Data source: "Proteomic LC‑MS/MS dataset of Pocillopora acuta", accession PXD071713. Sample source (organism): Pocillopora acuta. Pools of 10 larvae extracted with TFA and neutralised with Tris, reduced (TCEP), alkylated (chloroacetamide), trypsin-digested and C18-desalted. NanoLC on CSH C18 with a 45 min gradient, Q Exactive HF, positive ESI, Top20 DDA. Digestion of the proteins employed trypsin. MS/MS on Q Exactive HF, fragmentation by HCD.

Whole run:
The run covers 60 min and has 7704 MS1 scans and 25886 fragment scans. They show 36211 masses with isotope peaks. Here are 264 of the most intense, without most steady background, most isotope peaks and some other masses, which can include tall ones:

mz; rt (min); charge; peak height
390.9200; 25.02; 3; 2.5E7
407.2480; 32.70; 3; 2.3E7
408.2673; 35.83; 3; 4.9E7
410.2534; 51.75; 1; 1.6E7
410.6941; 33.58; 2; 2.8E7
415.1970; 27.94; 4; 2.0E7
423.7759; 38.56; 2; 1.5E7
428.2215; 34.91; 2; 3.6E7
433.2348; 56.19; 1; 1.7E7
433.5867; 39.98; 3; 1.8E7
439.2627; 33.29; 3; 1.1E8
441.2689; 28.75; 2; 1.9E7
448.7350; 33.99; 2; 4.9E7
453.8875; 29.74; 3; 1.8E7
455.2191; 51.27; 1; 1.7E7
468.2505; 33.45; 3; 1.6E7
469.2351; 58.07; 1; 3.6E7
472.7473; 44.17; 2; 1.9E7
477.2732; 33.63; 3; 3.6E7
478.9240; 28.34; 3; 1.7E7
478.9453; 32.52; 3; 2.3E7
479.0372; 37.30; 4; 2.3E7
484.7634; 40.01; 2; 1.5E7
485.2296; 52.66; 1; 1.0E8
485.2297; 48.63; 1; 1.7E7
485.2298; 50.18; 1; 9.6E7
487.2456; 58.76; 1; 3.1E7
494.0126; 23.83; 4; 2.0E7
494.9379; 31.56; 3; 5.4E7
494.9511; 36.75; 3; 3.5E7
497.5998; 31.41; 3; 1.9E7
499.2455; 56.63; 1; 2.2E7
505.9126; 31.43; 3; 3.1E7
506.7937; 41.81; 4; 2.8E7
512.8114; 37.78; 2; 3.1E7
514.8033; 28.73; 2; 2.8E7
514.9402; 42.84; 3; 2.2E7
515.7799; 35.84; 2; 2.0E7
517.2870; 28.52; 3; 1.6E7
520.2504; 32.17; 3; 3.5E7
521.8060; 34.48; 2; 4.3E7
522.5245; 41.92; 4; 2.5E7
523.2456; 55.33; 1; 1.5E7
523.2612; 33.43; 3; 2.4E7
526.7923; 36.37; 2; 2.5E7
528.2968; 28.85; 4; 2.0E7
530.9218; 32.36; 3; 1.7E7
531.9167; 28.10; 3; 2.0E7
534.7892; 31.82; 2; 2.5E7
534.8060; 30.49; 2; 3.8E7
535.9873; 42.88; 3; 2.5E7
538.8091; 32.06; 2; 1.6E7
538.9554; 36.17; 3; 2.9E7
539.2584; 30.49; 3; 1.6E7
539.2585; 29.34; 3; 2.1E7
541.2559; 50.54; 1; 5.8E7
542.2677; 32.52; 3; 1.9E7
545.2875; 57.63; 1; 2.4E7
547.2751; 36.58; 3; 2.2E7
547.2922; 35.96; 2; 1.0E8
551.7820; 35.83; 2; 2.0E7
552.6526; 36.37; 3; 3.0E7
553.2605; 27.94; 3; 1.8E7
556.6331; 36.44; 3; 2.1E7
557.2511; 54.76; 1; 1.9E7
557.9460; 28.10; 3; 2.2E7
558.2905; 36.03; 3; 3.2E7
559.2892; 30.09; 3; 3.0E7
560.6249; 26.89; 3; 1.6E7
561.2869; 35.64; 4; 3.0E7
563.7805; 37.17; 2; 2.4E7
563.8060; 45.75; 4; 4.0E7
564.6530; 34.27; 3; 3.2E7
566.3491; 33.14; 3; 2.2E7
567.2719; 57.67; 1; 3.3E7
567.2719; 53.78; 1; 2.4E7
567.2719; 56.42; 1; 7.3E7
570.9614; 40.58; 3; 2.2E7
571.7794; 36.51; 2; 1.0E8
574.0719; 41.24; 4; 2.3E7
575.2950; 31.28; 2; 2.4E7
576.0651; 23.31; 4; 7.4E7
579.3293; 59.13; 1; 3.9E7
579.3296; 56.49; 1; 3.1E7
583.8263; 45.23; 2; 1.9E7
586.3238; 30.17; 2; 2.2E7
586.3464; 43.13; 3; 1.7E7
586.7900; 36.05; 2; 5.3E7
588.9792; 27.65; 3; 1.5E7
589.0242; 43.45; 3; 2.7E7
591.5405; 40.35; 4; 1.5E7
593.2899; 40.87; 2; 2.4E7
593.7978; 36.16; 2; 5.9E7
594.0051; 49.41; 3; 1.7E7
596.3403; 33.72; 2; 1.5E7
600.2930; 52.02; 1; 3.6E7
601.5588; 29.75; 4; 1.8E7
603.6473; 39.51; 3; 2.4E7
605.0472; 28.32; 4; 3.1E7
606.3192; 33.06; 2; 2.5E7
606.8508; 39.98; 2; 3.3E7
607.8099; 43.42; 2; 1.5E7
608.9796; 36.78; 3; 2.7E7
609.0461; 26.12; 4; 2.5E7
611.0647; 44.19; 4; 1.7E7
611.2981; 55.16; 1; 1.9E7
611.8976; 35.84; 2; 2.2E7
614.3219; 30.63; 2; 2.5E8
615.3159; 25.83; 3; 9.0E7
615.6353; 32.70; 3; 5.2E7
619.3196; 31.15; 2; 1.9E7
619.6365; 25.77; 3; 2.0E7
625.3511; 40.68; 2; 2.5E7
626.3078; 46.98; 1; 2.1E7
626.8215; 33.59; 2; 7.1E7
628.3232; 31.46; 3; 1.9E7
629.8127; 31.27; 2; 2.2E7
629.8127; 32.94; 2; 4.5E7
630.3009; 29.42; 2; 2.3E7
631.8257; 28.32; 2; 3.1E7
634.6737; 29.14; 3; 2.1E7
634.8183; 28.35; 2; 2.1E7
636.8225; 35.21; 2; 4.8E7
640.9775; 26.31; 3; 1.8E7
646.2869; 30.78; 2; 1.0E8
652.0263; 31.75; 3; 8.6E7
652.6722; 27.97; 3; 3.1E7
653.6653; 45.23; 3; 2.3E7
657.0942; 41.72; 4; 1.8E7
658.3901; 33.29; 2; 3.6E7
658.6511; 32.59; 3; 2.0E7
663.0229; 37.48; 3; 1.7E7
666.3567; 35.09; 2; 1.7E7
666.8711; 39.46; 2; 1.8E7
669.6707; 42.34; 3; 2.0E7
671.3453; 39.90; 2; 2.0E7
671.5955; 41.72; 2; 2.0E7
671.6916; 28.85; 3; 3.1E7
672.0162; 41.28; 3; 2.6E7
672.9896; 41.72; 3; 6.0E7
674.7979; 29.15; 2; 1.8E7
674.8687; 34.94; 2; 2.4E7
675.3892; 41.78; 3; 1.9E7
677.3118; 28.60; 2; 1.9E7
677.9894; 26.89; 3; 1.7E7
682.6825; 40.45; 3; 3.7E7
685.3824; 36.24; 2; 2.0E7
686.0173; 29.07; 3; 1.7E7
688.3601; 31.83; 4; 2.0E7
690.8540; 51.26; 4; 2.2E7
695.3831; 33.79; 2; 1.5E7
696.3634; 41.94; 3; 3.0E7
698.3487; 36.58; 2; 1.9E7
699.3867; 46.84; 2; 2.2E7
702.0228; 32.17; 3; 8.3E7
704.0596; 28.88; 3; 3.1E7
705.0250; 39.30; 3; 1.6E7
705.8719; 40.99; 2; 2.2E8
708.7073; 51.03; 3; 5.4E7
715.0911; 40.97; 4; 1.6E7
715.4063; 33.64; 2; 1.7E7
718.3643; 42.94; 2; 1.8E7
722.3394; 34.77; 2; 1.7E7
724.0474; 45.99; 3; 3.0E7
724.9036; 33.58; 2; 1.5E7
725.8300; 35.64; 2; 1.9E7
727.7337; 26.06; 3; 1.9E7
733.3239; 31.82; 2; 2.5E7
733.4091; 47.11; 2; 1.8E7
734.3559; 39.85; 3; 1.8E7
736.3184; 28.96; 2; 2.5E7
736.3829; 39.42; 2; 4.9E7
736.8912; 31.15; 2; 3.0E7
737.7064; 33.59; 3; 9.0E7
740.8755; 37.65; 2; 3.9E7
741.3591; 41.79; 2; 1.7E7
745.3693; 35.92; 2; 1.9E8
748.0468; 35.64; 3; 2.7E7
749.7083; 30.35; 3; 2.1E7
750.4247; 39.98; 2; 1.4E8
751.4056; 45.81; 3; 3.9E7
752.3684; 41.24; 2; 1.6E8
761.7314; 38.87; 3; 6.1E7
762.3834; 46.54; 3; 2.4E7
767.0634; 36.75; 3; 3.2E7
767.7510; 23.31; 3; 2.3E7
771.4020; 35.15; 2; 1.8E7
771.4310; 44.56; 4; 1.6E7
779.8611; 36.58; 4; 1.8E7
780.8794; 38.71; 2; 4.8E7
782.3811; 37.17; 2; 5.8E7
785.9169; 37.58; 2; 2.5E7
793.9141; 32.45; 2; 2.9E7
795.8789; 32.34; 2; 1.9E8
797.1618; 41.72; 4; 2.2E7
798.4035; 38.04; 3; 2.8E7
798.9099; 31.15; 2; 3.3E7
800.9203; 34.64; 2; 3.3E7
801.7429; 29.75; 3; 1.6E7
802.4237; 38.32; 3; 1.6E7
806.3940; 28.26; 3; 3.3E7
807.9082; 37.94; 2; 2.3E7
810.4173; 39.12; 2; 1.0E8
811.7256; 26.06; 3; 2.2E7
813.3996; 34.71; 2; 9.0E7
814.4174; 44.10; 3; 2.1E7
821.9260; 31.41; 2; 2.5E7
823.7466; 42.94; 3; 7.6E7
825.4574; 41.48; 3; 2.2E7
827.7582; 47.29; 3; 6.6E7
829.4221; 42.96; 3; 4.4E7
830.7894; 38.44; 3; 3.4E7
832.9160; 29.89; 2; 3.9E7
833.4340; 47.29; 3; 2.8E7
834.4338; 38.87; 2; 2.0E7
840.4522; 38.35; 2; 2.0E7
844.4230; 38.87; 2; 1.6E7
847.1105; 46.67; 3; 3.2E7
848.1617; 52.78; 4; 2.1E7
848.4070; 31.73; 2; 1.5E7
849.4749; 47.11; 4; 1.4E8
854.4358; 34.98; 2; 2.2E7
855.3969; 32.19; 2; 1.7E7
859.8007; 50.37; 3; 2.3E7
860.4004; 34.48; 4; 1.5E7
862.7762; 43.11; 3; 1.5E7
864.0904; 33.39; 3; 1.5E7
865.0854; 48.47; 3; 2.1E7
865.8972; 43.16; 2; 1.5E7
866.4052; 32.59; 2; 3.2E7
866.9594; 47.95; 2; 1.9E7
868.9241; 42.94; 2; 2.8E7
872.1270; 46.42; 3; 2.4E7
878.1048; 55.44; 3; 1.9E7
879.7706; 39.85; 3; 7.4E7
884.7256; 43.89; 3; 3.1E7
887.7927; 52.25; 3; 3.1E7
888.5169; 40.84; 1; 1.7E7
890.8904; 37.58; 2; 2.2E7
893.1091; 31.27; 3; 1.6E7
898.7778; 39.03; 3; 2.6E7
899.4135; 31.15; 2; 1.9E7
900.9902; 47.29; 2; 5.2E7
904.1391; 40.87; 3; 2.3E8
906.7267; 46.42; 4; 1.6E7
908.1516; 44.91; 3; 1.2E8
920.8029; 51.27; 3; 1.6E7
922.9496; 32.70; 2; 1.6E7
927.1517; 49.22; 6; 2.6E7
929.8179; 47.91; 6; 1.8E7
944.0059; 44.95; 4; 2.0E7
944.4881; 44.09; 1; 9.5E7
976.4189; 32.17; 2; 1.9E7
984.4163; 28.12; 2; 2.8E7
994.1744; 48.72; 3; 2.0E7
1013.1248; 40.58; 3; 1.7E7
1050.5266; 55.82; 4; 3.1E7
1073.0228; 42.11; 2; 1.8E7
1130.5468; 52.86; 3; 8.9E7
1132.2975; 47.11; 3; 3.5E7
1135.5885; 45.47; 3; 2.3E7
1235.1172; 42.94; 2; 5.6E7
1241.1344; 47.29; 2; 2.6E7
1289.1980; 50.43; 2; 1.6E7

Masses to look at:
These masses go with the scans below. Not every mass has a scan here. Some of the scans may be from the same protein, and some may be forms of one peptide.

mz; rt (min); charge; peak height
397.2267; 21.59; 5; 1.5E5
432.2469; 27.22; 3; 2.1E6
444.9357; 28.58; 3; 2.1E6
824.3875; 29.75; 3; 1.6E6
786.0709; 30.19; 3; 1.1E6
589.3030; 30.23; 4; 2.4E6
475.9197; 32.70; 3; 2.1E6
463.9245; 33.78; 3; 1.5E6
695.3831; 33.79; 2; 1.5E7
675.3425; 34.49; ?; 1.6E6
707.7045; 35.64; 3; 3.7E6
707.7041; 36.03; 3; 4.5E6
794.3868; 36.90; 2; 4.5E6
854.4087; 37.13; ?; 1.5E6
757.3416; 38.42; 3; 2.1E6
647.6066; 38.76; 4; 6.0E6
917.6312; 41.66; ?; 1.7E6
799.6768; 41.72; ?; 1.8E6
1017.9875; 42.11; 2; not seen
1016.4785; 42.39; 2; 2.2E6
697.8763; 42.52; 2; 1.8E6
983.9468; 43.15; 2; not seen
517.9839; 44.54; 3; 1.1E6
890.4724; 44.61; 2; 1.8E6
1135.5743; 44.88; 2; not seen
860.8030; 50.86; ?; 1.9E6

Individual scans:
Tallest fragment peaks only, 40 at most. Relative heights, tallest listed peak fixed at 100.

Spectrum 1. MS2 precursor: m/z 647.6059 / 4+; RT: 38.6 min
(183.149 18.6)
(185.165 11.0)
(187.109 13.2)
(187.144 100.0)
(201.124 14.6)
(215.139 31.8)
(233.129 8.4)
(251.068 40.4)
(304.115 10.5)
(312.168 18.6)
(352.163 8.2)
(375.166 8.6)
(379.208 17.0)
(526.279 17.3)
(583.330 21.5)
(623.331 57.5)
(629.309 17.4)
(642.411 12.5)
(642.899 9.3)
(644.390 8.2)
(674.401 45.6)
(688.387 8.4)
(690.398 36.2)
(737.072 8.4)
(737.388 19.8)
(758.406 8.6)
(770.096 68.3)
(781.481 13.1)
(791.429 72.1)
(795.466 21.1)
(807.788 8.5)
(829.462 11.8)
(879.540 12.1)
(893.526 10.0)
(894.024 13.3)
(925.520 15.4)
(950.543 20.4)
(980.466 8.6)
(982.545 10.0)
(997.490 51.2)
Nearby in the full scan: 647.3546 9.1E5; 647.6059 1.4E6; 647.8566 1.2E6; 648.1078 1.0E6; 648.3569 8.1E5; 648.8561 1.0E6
Proposed peptide: TIVTTRIPRPPM[+15.9949]PIPYNPFFGR via the M+1 peak (confidence 80%); another sequence or form (confidence 20%)
Protein: EGF-like domain-containing protein (pdam_00007746, A0A3M6V004, Pocillopora damicornis), if the peptide is right
Matched peaks: 379.208 [y3], 526.279 [y4], 623.331 [y5], 312.168 [y5^2], 997.490 [y8], 758.406 [y19^3], 791.429 [y20^3], 215.139 [b2], 690.398 [b12^2], 795.466 [b14^2], 925.520 [b16^2], 982.545 [b17^2], 980.466 [y8-17], 187.144 [a2], 201.124 [int(VT)], 352.163 [int(FFG)], 375.166 [int(PYN)]

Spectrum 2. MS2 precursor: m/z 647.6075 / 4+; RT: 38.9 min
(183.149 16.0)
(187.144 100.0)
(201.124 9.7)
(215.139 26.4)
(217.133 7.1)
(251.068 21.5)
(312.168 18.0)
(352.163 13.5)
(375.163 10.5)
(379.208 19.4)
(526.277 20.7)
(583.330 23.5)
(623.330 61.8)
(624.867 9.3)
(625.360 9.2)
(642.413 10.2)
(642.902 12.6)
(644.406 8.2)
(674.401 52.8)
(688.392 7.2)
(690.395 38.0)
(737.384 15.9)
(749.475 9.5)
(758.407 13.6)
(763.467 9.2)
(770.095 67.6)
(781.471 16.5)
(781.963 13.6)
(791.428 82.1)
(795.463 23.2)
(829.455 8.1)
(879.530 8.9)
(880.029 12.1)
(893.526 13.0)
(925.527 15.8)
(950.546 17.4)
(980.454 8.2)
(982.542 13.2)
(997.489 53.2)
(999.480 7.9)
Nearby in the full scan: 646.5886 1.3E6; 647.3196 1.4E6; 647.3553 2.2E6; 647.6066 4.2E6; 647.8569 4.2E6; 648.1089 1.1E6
Proposed peptide: TIVTTRIPRPPM[+15.9949]PIPYNPFFGR via the M+1 peak (confidence 60%); TIVTTRIP[+15.9949]RPPMPIPYNPFFGR via the M+1 peak (confidence 10%); TIVTTRIPRP[+15.9949]PMPIPYNPFFGR via the M+1 peak (confidence 10%); TIVTTRIPRPP[+15.9949]MPIPYNPFFGR via the M+1 peak (confidence 10%)
The peaks do not settle the modification site.
Protein: EGF-like domain-containing protein (pdam_00007746, A0A3M6V004, Pocillopora damicornis)
Matched peaks, assuming the first: 379.208 [y3], 526.277 [y4], 623.330 [y5], 312.168 [y5^2], 997.489 [y8], 758.407 [y19^3], 791.428 [y20^3], 215.139 [b2], 690.395 [b12^2], 795.463 [b14^2], 925.527 [b16^2], 982.542 [b17^2], 980.454 [y8-17], 187.144 [a2], 201.124 [int(VT)], 352.163 [int(FFG)], 375.163 [int(PYN)]

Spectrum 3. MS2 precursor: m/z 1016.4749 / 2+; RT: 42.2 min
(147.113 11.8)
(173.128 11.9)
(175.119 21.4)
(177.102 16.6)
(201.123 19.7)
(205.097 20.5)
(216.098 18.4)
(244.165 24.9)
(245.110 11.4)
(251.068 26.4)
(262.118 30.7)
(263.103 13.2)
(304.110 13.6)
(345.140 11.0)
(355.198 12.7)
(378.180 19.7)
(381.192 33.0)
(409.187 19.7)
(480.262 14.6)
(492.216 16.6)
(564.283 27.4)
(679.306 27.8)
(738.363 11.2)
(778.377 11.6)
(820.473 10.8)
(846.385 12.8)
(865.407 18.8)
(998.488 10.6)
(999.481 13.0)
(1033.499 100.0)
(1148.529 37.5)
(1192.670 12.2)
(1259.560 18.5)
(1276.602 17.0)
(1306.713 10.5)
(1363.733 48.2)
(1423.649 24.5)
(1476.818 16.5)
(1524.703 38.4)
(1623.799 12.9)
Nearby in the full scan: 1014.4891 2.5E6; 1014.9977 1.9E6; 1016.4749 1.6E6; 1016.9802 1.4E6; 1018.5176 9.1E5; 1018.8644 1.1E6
Proposed peptide: GFGFVTFQDPASVDSVCQK (confidence 90%)
Protein: RRM domain-containing protein (pdam_00010383, A0A3M6UR09, Pocillopora damicornis)
Matched peaks: 147.113 [y1], 378.180 [y3], 564.283 [y5], 679.306 [y6], 778.377 [y7], 865.407 [y8], 1033.499 [y10], 1148.529 [y11], 1423.649 [y13], 1524.703 [y14], 205.097 [b2], 262.118 [b3], 409.187 [b4], 1259.560 [y12-17], 738.363 [b7-18], 177.102 [a2], 381.192 [a4], 173.128 [int(VT-28)], 201.123 [int(VT)], 355.198 [int(PASV)]

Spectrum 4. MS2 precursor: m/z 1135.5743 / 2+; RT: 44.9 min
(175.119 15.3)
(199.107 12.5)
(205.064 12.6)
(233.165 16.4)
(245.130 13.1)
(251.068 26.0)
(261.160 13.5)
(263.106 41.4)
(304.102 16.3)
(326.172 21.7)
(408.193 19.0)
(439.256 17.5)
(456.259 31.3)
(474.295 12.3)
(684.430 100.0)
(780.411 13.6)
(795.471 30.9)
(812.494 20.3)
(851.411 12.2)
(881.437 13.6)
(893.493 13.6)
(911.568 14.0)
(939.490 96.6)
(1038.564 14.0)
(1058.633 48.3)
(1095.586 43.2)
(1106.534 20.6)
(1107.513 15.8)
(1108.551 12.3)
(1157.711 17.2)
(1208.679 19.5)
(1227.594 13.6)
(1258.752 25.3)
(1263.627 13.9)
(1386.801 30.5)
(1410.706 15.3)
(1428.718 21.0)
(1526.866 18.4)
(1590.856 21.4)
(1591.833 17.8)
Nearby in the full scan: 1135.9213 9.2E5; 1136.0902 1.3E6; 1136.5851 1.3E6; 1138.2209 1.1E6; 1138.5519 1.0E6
Proposed peptide: FIM[+15.9949]GGSAGM[+15.9949]GATVFVQPLDLVK (confidence 90%)
Protein: Mitochondrial 2-oxoglutarate/malate carrier protein (pdam_00006390, A0A3M6TQV4, Pocillopora damicornis)
Matched peaks: 474.295 [y4], 684.430 [y6], 812.494 [y7], 911.568 [y8], 1058.633 [y9], 1157.711 [y10], 1258.752 [y11], 1386.801 [y13], 1590.856 [y15], 261.160 [b2], 408.193 [b3], 795.471 [y7-17], 1526.866 [y15-64], 233.165 [a2], 326.172 [int(PLD)], 439.256 [int(PLDL)]

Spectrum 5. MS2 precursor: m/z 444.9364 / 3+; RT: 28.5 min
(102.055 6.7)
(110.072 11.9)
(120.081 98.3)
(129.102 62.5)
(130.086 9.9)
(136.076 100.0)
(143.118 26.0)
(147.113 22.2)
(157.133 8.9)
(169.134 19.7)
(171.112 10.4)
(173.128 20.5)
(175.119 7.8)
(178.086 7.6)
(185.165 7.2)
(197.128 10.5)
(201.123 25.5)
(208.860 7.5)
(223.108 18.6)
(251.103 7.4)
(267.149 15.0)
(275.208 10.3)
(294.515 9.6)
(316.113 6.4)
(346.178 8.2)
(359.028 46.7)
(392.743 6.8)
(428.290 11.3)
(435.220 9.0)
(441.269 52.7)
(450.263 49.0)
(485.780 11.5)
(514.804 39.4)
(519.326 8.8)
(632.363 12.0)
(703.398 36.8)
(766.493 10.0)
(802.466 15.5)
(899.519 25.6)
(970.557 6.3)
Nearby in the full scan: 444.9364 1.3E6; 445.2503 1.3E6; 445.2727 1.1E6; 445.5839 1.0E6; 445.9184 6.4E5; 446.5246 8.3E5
Proposed peptide: FFSAIGKVVHVK via the M+1 peak (confidence 55%); another sequence or form (confidence 45%)
Protein: RRM domain-containing protein (pdam_00010383, A0A3M6UR09, Pocillopora damicornis), if the peptide is right
Matched peaks: 147.113 [y1], 766.493 [y7], 519.326 [y10^2], 129.102 [y1-18], 130.086 [y1-17], 267.149 [a2], 110.072 [immonium H], 120.081 [immonium F]

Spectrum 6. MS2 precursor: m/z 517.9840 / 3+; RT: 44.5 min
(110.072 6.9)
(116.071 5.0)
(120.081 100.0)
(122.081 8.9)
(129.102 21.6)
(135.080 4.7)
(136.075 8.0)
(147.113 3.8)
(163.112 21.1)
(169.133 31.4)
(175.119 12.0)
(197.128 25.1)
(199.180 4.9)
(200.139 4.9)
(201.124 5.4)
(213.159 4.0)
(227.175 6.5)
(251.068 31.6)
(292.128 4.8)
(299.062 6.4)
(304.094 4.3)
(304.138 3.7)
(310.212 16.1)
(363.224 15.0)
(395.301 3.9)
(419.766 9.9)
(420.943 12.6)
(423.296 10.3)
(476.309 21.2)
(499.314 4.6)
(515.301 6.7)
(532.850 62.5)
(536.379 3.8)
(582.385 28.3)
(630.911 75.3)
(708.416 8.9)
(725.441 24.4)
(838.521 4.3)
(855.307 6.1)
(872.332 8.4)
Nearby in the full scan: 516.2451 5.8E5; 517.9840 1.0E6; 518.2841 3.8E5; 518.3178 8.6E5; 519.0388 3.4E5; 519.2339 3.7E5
Proposed peptide: SGFPVILLPLPSRR (confidence 99%)
Protein: Calcium uniporter protein (pdam_00004041, A0A3M6UC53, Pocillopora damicornis)
Matched peaks: 175.119 [y1], 515.301 [y4], 725.441 [y6], 363.224 [y6^2], 838.521 [y7], 419.766 [y7^2], 476.309 [y8^2], 532.850 [y9^2], 582.385 [y10^2], 630.911 [y11^2], 420.943 [y11^3], 292.128 [b3], 708.416 [y6-17], 169.133 [int(PV-28)], 197.128 [int(PV)], 199.180 [int(IL-28)], 213.159 [int(VI)], 227.175 [int(IL)], 310.212 [int(PVI)], 423.296 [int(PVIL)], 536.379 [int(PVILL)], 120.081 [immonium F]

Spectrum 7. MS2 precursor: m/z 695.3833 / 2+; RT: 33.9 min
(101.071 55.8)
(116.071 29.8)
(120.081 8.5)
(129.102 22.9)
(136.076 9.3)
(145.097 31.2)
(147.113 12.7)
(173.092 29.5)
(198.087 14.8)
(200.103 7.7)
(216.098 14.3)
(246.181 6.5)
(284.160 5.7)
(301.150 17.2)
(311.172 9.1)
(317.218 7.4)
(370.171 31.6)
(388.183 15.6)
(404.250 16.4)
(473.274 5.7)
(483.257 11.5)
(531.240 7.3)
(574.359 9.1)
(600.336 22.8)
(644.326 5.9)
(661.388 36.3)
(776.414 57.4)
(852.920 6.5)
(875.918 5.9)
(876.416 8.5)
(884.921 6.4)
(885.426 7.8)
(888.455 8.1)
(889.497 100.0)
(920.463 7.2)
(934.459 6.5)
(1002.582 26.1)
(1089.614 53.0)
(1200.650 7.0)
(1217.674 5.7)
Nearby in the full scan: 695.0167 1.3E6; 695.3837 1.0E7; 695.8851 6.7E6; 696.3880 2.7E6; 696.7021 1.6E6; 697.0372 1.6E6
Proposed peptide: TAQSIIDSGLSAVK (confidence 99%)
Protein: protein disulfide-isomerase (PMEA_00025011, A0AAU9XK22, Pocillopora meandrina)
Matched peaks: 147.113 [y1], 246.181 [y2], 317.218 [y3], 404.250 [y4], 574.359 [y6], 661.388 [y7], 776.414 [y8], 889.497 [y9], 1002.582 [y10], 1089.614 [y11], 1217.674 [y12], 173.092 [b2], 301.150 [b3], 388.183 [b4], 129.102 [y1-18], 1200.650 [y12-17], 600.336 [y12-18^2], 370.171 [b4-18], 483.257 [b5-18], 145.097 [a2], 198.087 [int(QS-18)], 200.103 [int(AQ)], 216.098 [int(QS)], 101.071 [immonium Q]

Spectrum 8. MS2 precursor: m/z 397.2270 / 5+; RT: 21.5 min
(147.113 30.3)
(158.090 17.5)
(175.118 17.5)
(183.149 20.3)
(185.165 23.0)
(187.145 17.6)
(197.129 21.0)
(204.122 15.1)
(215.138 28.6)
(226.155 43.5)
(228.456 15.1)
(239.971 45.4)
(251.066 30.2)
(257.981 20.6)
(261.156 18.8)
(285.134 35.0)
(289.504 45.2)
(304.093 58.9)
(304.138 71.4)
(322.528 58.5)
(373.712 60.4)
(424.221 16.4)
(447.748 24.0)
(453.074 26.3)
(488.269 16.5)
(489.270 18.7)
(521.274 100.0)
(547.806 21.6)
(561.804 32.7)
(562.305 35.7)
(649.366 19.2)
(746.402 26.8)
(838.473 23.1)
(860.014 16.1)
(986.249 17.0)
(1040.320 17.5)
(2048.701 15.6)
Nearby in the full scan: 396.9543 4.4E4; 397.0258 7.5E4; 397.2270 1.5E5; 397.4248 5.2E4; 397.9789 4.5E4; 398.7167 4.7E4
Proposed peptide: FHDRKPIVEIPKPYNK via the M+1 peak (confidence 99%)
Protein: Cytochrome P450 (PMEA_00023698, A0AAU9XGL5, Pocillopora meandrina)
Matched peaks: 147.113 [y1], 261.156 [y2], 424.221 [y3], 521.274 [y4], 649.366 [y5], 373.712 [y6^2], 285.134 [b2], 447.748 [b7^2], 561.804 [b9^2], 562.305 [b9^2 isotope]

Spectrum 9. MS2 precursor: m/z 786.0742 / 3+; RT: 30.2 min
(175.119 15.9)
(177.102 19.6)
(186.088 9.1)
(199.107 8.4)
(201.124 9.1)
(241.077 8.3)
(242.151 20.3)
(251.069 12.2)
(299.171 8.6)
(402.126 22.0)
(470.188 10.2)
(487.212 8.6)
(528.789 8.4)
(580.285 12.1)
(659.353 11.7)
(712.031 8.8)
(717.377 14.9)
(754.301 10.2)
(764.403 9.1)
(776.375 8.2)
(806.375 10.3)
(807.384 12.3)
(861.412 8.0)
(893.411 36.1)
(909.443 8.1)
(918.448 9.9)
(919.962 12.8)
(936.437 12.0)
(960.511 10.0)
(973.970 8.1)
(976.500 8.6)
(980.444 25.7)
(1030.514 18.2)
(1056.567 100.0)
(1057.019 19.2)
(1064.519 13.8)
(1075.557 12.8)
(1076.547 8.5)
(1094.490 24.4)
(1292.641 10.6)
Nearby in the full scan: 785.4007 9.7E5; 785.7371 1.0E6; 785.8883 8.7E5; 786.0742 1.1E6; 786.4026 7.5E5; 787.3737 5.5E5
Proposed peptide: GFPTIKVFGANKNSPTDYNGAR via the M+2 peak (confidence 90%)
Protein: protein disulfide-isomerase (PMEA_00025011, A0AAU9XK22, Pocillopora meandrina)
Matched peaks: 175.119 [y1], 580.285 [y5], 893.411 [y8], 980.444 [y9], 1094.490 [y10], 806.375 [y15^2], 919.962 [y17^2], 976.500 [y18^2], 1075.557 [y20^2], 717.377 [y20^3], 177.102 [a2]

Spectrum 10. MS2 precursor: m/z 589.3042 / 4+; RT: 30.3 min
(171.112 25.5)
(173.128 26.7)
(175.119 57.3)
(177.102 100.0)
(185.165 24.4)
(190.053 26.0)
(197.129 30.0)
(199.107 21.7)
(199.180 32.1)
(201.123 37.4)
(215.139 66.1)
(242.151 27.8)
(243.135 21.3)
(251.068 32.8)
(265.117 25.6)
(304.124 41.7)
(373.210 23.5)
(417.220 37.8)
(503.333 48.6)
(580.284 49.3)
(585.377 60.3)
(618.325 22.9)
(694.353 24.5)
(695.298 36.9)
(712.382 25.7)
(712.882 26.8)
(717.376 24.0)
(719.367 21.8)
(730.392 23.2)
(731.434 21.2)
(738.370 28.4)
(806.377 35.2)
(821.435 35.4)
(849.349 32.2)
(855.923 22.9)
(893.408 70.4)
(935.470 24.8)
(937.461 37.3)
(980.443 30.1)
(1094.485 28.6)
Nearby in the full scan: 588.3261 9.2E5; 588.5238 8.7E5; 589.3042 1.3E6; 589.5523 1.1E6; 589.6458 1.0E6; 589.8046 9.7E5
Proposed peptide: GFPTIKVFGANKNSPTDYNGAR (confidence 90%)
Protein: protein disulfide-isomerase (PMEA_00025011, A0AAU9XK22, Pocillopora meandrina)
Matched peaks: 175.119 [y1], 417.220 [y4], 580.284 [y5], 893.408 [y8], 980.443 [y9], 1094.485 [y10], 806.377 [y15^2], 717.376 [y20^3], 821.435 [b16-18^2], 177.102 [a2]

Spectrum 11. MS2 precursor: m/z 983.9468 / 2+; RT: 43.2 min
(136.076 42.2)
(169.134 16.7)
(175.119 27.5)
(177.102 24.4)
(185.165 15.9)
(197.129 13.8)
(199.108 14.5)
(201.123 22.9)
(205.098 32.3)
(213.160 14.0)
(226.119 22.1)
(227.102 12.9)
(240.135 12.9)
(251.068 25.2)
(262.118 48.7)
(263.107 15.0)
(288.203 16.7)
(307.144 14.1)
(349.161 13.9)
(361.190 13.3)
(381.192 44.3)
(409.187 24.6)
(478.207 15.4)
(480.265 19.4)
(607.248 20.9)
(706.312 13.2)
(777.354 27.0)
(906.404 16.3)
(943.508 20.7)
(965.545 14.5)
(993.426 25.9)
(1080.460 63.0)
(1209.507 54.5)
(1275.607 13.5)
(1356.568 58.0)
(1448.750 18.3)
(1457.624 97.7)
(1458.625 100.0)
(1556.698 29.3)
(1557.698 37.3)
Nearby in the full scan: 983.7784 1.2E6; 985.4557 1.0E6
Proposed peptide: GFGFVTFESSEAVEEACR via the M+2 peak (confidence 90%)
Protein: RRM domain-containing protein (pdam_00010383, A0A3M6UR09, Pocillopora damicornis)
Matched peaks: 175.119 [y1], 349.161 [y3], 478.207 [y4], 607.248 [y5], 706.312 [y6], 777.354 [y7], 906.404 [y8], 993.426 [y9], 1080.460 [y10], 1209.507 [y11], 1356.568 [y12], 1457.624 [y13], 1556.698 [y14], 205.098 [b2], 262.118 [b3], 409.187 [b4], 177.102 [a2], 381.192 [a4], 201.123 [int(VT)], 1458.625 [y13 isotope], 1557.698 [y14 isotope]

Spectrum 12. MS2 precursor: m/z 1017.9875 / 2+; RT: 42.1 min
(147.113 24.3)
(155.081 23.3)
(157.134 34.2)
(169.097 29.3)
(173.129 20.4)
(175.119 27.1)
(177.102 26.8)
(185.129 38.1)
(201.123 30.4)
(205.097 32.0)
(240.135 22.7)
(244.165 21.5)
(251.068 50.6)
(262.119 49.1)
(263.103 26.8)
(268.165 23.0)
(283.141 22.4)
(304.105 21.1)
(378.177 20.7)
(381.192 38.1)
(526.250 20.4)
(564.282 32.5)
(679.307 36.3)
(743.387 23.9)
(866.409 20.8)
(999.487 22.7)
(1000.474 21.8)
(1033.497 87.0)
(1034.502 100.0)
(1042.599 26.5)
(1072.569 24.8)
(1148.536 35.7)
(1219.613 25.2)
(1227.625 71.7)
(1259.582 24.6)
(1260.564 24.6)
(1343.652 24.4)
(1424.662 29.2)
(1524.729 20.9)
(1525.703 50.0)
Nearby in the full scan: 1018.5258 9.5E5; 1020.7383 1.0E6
Proposed peptide: GFGFVTFQDPASVDSVCQK via the M+3 peak (confidence 80%); GFGFVTFQ[+0.9840]DPASVDSVCQK via the M+2 peak (confidence 10%)
A deamidated peptide is hard to tell from a heavier isotope of the unmodified one.
Protein: RRM domain-containing protein (pdam_00010383, A0A3M6UR09, Pocillopora damicornis)
Matched peaks, assuming the first: 147.113 [y1], 378.177 [y3], 564.282 [y5], 679.307 [y6], 1033.497 [y10], 205.097 [b2], 262.119 [b3], 177.102 [a2], 1034.502 [y10 isotope]

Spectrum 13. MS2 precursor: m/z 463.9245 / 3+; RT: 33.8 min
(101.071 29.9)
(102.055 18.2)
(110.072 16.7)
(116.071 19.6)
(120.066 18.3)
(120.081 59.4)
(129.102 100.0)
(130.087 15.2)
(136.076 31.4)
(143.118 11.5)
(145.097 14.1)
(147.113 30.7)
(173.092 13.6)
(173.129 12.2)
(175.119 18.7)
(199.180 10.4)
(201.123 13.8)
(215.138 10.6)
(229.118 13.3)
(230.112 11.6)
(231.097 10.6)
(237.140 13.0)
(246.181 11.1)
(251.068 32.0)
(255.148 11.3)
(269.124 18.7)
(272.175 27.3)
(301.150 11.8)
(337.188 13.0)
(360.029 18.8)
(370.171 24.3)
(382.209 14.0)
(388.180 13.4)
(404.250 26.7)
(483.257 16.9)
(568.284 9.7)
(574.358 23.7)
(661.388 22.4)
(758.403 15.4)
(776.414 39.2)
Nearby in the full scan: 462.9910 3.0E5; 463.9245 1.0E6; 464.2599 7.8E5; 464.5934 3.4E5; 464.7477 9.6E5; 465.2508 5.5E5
The same neutral mass as scan 7, in a different charge state and at about the same time. Recurring here: scan 7's b3, b4, y1, y2, y4, y6, y7 and y8.
Proposed peptide: TAQSIIDSGLSAVK (confidence 99%)
Protein: protein disulfide-isomerase (PMEA_00025011, A0AAU9XK22, Pocillopora meandrina)
Matched peaks: 147.113 [y1], 246.181 [y2], 404.250 [y4], 574.358 [y6], 661.388 [y7], 776.414 [y8], 173.092 [b2], 301.150 [b3], 388.180 [b4], 129.102 [y1-18], 130.087 [y1-17], 758.403 [y8-18], 370.171 [b4-18], 483.257 [b5-18], 145.097 [a2], 101.071 [immonium Q]

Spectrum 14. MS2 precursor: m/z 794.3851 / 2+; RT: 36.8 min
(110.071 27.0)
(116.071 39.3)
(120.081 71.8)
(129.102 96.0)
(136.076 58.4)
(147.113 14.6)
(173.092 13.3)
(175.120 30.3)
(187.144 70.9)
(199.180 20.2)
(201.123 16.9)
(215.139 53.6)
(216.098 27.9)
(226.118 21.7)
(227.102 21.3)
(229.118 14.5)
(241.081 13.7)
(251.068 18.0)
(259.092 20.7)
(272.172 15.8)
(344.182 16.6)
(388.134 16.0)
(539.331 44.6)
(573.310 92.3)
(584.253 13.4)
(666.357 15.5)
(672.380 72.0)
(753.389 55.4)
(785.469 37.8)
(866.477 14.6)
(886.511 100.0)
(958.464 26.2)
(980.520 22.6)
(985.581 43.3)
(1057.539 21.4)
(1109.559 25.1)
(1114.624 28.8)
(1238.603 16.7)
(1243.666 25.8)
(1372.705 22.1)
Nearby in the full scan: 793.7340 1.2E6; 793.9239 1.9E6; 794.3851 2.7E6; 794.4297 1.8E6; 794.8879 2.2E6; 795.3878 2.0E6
Proposed peptide: TTFEENISSYLQR (confidence 99%)
Protein: Uncharacterized protein (PMEA_00033781, A0AAU9W4K4, Pocillopora meandrina)
Matched peaks: 175.120 [y1], 666.357 [y5], 753.389 [y6], 866.477 [y7], 980.520 [y8], 1109.559 [y9], 1238.603 [y10], 120.081 [immonium F], 136.076 [immonium Y]
Likely also present: TLEEEVTLVGNNLR, charge 2, m/z 793.92; its peaks: 215.139 [b2], 344.182 [b3], 573.310 [y5], 672.380 [y6], 785.469 [y7], 886.511 [y8], 985.581 [y9], 1114.624 [y10], 1243.666 [y11], 1372.705 [y12]

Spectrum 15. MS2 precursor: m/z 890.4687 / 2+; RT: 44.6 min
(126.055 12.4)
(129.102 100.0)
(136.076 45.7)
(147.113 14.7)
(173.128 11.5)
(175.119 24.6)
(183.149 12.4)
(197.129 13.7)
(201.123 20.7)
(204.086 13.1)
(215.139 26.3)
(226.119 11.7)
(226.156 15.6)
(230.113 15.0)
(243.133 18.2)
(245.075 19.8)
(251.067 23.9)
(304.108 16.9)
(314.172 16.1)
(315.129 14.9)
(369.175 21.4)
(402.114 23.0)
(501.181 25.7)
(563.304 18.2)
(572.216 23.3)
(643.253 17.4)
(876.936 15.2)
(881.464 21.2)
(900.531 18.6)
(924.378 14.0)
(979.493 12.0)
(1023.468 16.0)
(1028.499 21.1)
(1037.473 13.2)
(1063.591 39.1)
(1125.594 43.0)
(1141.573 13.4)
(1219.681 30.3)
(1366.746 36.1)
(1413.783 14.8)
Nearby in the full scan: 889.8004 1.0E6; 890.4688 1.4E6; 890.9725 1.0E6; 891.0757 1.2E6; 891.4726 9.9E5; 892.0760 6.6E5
Proposed peptide: QEGVFGVYNGLSAGLLR (confidence 90%)
Protein: Mitochondrial 2-oxoglutarate/malate carrier protein (pdam_00006390, A0A3M6TQV4, Pocillopora damicornis)
Matched peaks: 175.119 [y1], 900.531 [y9], 1063.591 [y10], 1219.681 [y12], 1366.746 [y13], 315.129 [b3], 230.113 [a2], 881.464 [precursor-18^2], 136.076 [immonium Y]

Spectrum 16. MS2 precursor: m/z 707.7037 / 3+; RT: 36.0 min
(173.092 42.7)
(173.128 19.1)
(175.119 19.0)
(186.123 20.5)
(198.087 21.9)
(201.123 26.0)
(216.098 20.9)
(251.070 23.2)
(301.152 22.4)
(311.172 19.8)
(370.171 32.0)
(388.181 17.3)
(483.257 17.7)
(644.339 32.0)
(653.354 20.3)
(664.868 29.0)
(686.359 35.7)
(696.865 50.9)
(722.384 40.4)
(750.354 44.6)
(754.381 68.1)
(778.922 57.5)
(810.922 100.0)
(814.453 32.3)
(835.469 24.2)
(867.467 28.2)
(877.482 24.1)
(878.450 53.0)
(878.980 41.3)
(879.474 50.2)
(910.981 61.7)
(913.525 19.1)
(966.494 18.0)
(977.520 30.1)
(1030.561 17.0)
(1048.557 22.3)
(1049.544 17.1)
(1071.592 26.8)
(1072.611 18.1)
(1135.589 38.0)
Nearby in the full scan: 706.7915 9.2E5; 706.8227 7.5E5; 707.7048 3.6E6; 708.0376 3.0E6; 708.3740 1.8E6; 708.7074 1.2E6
Compared with scan 7, the neutral mass is about 731.34 Da heavier. The peaks in common include scan 7's b2, b3 and b4. Moved by the same mass: scan 7's y1 to 878.450 (y7 here), y2 to 977.520 (y8 here), y3 to 1048.557 (y9 here), y4 to 1135.589 (y10 here).
Proposed peptide: TAQSIIDSGLSAVKSM[+15.9949]VNQR (confidence 99%)
Protein: protein disulfide-isomerase (PMEA_00025011, A0AAU9XK22, Pocillopora meandrina)
Matched peaks: 175.119 [y1], 750.354 [y6], 878.450 [y7], 977.520 [y8], 1048.557 [y9], 1135.589 [y10], 653.354 [y12^2], 696.865 [y13^2], 754.381 [y14^2], 810.922 [y15^2], 867.467 [y16^2], 910.981 [y17^2], 173.092 [b2], 301.152 [b3], 388.181 [b4], 686.359 [y6-64], 814.453 [y7-64], 913.525 [y8-64], 1071.592 [y10-64], 664.868 [y13-64^2], 722.384 [y14-64^2], 778.922 [y15-64^2], 835.469 [y16-64^2], 878.980 [y17-64^2], 966.494 [y18-17^2], 370.171 [b4-18], 483.257 [b5-18], 173.128 [int(SI-28)], 198.087 [int(QS-18)], 201.123 [int(SI)], 216.098 [int(QS)], 879.474 [y17-64^2 isotope]

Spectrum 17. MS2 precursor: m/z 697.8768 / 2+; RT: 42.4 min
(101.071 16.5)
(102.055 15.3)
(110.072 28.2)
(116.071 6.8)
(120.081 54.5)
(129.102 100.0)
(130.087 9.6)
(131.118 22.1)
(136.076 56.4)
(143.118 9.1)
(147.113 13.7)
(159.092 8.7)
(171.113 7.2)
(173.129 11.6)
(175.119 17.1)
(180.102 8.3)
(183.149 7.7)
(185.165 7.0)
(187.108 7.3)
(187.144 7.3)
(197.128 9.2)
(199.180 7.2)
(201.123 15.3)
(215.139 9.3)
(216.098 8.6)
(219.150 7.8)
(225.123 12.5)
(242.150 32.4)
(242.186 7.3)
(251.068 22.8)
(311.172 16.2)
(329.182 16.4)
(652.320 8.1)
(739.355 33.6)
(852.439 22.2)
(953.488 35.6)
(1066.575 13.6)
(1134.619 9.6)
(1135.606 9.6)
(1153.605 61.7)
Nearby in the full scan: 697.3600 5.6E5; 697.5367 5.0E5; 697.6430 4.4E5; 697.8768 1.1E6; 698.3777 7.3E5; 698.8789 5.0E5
Proposed peptide: IQSLTISCFLNR (confidence 90%)
Protein: Exosome complex component RRP45 (PMEA_00012340, A0AAU9WU01, Pocillopora meandrina)
Matched peaks: 175.119 [y1], 652.320 [y5], 739.355 [y6], 852.439 [y7], 953.488 [y8], 1066.575 [y9], 1153.605 [y10], 242.150 [b2], 329.182 [b3], 225.123 [b2-17], 311.172 [b3-18], 173.129 [int(SL-28)], 187.144 [int(LT-28)], 197.128 [int(LT-18)], 201.123 [int(SL)], 215.139 [int(LT)], 216.098 [int(QS)], 101.071 [immonium Q], 120.081 [immonium F]

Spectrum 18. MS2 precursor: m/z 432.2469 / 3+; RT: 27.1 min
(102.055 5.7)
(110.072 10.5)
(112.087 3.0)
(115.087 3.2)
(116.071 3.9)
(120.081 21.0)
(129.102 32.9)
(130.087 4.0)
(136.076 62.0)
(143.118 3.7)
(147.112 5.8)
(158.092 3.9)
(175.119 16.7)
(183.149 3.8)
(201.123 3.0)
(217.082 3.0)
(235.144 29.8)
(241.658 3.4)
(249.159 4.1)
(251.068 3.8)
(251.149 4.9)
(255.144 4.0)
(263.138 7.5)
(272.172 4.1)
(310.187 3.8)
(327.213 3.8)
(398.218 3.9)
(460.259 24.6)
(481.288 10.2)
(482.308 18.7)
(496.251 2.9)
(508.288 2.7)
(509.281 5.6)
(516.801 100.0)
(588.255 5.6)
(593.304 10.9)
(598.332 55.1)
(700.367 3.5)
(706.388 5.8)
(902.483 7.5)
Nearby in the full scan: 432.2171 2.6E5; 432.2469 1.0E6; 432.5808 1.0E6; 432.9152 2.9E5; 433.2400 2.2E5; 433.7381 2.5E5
Proposed peptide: VYLGRLPYGTR (confidence 99%)
Protein: RRM domain-containing protein (pdam_00019263, A0A3M6URG7, Pocillopora damicornis)
Matched peaks: 175.119 [y1], 496.251 [y4], 593.304 [y5], 706.388 [y6], 460.259 [y8^2], 516.801 [y9^2], 598.332 [y10^2], 263.138 [b2], 158.092 [y1-17], 902.483 [y8-17], 508.288 [y9-17^2], 235.144 [a2], 327.213 [int(LGR)], 112.087 [immonium R-17], 136.076 [immonium Y]

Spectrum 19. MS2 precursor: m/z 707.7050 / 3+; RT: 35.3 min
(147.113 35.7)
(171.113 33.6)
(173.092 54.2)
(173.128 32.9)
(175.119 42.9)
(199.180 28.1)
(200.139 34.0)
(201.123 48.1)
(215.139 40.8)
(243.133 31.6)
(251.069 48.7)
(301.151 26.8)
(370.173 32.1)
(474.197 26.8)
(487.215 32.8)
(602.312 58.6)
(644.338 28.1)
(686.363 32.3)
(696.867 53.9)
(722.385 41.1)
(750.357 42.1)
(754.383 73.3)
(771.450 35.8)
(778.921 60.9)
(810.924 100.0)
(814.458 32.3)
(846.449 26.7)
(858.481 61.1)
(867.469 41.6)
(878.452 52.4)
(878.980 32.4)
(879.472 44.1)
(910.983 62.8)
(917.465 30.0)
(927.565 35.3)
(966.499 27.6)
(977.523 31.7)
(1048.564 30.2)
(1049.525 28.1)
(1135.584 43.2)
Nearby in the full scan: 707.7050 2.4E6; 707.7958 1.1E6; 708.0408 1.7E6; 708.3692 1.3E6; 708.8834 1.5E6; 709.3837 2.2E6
The same precursor as scan 16. The peaks in common include that scan's y8, y9, y10, y13^2, y14^2, y15^2, y16^2 and y17^2.
Proposed peptide: TAQSIIDSGLSAVKSM[+15.9949]VNQR (confidence 99%)
Protein: protein disulfide-isomerase (PMEA_00025011, A0AAU9XK22, Pocillopora meandrina)
Matched peaks: 175.119 [y1], 750.357 [y6], 878.452 [y7], 977.523 [y8], 1048.564 [y9], 1135.584 [y10], 696.867 [y13^2], 754.383 [y14^2], 810.924 [y15^2], 867.469 [y16^2], 910.983 [y17^2], 173.092 [b2], 301.151 [b3], 686.363 [y6-64], 814.458 [y7-64], 722.385 [y14-64^2], 778.921 [y15-64^2], 878.980 [y17-64^2], 966.499 [y18-17^2], 370.173 [b4-18], 171.113 [int(GL)], 173.128 [int(SI-28)], 201.123 [int(SI)]

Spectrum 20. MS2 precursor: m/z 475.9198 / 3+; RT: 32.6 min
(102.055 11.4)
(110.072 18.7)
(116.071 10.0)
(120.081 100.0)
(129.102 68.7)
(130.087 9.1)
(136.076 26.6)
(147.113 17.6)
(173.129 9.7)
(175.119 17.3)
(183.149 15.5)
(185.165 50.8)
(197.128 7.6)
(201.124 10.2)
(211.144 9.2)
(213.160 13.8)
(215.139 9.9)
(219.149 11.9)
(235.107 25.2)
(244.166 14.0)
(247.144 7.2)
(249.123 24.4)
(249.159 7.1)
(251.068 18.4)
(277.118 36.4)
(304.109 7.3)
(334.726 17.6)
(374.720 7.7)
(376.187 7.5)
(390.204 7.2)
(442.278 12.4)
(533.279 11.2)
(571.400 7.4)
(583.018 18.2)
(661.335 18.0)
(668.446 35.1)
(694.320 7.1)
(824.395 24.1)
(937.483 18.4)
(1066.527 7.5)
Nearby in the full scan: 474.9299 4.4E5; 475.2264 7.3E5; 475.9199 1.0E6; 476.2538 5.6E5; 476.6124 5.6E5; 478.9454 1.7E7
Proposed peptide: IVFELYADKCPK (confidence 90%)
Protein: Exosome complex component RRP45 (PMEA_00012340, A0AAU9WU01, Pocillopora meandrina)
Matched peaks: 147.113 [y1], 244.166 [y2], 661.335 [y6], 824.395 [y7], 937.483 [y8], 1066.527 [y9], 213.160 [b2], 129.102 [y1-18], 130.087 [y1-17], 185.165 [a2], 376.187 [int(VFE)], 390.204 [int(FEL)], 102.055 [immonium E], 120.081 [immonium F], 136.076 [immonium Y]

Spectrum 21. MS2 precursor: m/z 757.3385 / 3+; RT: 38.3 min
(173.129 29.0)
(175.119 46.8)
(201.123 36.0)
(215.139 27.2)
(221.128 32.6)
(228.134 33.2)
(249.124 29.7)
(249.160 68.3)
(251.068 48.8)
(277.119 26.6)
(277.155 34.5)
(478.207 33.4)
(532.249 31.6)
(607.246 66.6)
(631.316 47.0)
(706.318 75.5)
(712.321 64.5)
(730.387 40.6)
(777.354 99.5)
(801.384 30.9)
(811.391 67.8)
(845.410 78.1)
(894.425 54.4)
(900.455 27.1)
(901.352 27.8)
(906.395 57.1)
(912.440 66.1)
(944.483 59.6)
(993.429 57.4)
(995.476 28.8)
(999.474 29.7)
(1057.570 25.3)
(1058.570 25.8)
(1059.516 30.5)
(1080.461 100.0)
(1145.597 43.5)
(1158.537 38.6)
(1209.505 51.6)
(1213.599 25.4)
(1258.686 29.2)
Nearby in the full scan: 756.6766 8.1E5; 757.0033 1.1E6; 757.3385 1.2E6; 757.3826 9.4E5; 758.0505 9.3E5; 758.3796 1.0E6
Proposed peptide: M[+15.9949]RGFGFVTFESSEAVEEACR via the M+2 peak (confidence 90%)
Protein: RRM domain-containing protein (pdam_00010383, A0A3M6UR09, Pocillopora damicornis)
Matched peaks: 175.119 [y1], 478.207 [y4], 607.246 [y5], 706.318 [y6], 777.354 [y7], 906.395 [y8], 993.429 [y9], 1080.461 [y10], 1209.505 [y11], 712.321 [b6], 811.391 [b7], 912.440 [b8], 1059.516 [b9], 894.425 [b8-18], 173.129 [int(VT-28)], 201.123 [int(VT)], 221.128 [int(TF-28)], 249.124 [int(TF)], 277.119 [int(FE)]

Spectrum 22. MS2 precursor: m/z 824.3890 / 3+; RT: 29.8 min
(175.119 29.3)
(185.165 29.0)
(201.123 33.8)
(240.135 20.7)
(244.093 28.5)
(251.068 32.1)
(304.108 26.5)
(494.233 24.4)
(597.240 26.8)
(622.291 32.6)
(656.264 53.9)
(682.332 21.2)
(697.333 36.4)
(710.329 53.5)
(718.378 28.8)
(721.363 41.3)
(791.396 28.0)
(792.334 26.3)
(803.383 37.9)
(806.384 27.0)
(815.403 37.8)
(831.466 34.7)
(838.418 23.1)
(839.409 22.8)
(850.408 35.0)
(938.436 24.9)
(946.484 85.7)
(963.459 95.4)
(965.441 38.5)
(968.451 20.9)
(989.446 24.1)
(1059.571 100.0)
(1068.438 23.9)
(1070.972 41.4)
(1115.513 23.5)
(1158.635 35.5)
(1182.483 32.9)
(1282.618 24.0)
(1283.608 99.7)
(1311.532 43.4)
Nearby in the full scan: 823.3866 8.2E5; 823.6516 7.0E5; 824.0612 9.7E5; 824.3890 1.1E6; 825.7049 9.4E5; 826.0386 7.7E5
Proposed peptide: LGDHAGAVEDCNEVLDLDDKNVK via the M+2 peak (confidence 90%)
Protein: Exosome complex component RRP45 (PMEA_00012340, A0AAU9WU01, Pocillopora meandrina)
Matched peaks: 718.378 [y6], 831.466 [y7], 946.484 [y8], 1059.571 [y9], 1158.635 [y10], 494.233 [b5], 622.291 [b7], 721.363 [b8], 850.408 [b9], 965.441 [b10], 1068.438 [b11], 1182.483 [b12], 1311.532 [b13], 656.264 [b13^2], 244.093 [int(NE)]

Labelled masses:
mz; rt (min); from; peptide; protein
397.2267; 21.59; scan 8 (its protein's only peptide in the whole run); FHDRKPIVEIPKPYNK via the M+1 peak; Cytochrome P450 (A0AAU9XGL5) (rests on one peptide)
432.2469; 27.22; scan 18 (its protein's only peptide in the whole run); VYLGRLPYGTR; RRM domain-containing protein (A0A3M6URG7) (rests on one peptide)
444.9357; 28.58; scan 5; FFSAIGKVVHVK via the M+1 peak (uncertain); RRM domain-containing protein (A0A3M6UR09), if the peptide is right
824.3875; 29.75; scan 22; LGDHAGAVEDCNEVLDLDDKNVK via the M+2 peak; Exosome complex component RRP45 (A0AAU9WU01)
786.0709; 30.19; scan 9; GFPTIKVFGANKNSPTDYNGAR via the M+2 peak; protein disulfide-isomerase (A0AAU9XK22)
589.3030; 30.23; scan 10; GFPTIKVFGANKNSPTDYNGAR; protein disulfide-isomerase (A0AAU9XK22)
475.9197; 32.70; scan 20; IVFELYADKCPK; Exosome complex component RRP45 (A0AAU9WU01)
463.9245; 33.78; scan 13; TAQSIIDSGLSAVK; protein disulfide-isomerase (A0AAU9XK22)
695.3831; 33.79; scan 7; TAQSIIDSGLSAVK; protein disulfide-isomerase (A0AAU9XK22)
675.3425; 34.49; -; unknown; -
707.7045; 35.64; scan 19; TAQSIIDSGLSAVKSM[+15.9949]VNQR; protein disulfide-isomerase (A0AAU9XK22)
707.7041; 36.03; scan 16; TAQSIIDSGLSAVKSM[+15.9949]VNQR; protein disulfide-isomerase (A0AAU9XK22)
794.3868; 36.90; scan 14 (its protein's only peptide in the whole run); TTFEENISSYLQR; Uncharacterized protein (A0AAU9W4K4) (rests on one peptide)
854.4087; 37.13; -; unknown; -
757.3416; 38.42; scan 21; M[+15.9949]RGFGFVTFESSEAVEEACR via the M+2 peak; RRM domain-containing protein (A0A3M6UR09)
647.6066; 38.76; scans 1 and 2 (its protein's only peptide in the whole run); TIVTTRIPRPPM[+15.9949]PIPYNPFFGR via the M+1 peak (uncertain); EGF-like domain-containing protein (A0A3M6V004), if the peptide is right (rests on one peptide)
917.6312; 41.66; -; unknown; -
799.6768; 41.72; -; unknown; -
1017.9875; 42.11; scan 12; GFGFVTFQDPASVDSVCQK via the M+3 peak (uncertain); RRM domain-containing protein (A0A3M6UR09)
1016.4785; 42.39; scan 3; GFGFVTFQDPASVDSVCQK; RRM domain-containing protein (A0A3M6UR09)
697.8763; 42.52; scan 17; IQSLTISCFLNR; Exosome complex component RRP45 (A0AAU9WU01)
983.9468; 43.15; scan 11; GFGFVTFESSEAVEEACR via the M+2 peak; RRM domain-containing protein (A0A3M6UR09)
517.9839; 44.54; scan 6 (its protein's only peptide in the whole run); SGFPVILLPLPSRR; Calcium uniporter protein (A0A3M6UC53) (rests on one peptide)
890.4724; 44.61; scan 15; QEGVFGVYNGLSAGLLR; Mitochondrial 2-oxoglutarate/malate carrier protein (A0A3M6TQV4)
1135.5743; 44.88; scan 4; FIM[+15.9949]GGSAGM[+15.9949]GATVFVQPLDLVK; Mitochondrial 2-oxoglutarate/malate carrier protein (A0A3M6TQV4)
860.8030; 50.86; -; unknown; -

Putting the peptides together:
- Scans 3, 11, 12 and 21: 3 peptides of RRM domain-containing protein (pdam_00010383, A0A3M6UR09, Pocillopora damicornis). These scans cover residues 99-117 and 200-219 of its 448 residues. Scan 5 may belong here too.
- Scans 4 and 15: 2 peptides of Mitochondrial 2-oxoglutarate/malate carrier protein (pdam_00006390, A0A3M6TQV4, Pocillopora damicornis). These scans cover residues 15-36 and 64-80 of its 294 residues.
- Scans 7, 9, 10, 13, 16 and 19: 3 peptides of protein disulfide-isomerase (PMEA_00025011, A0AAU9XK22, Pocillopora meandrina). These scans cover residues 98-139 of its 448 residues.
- Scans 17, 20 and 22: 3 peptides of Exosome complex component RRP45 (PMEA_00012340, A0AAU9WU01, Pocillopora meandrina). These scans cover residues 23-34, 276-287 and 294-316 of its 858 residues.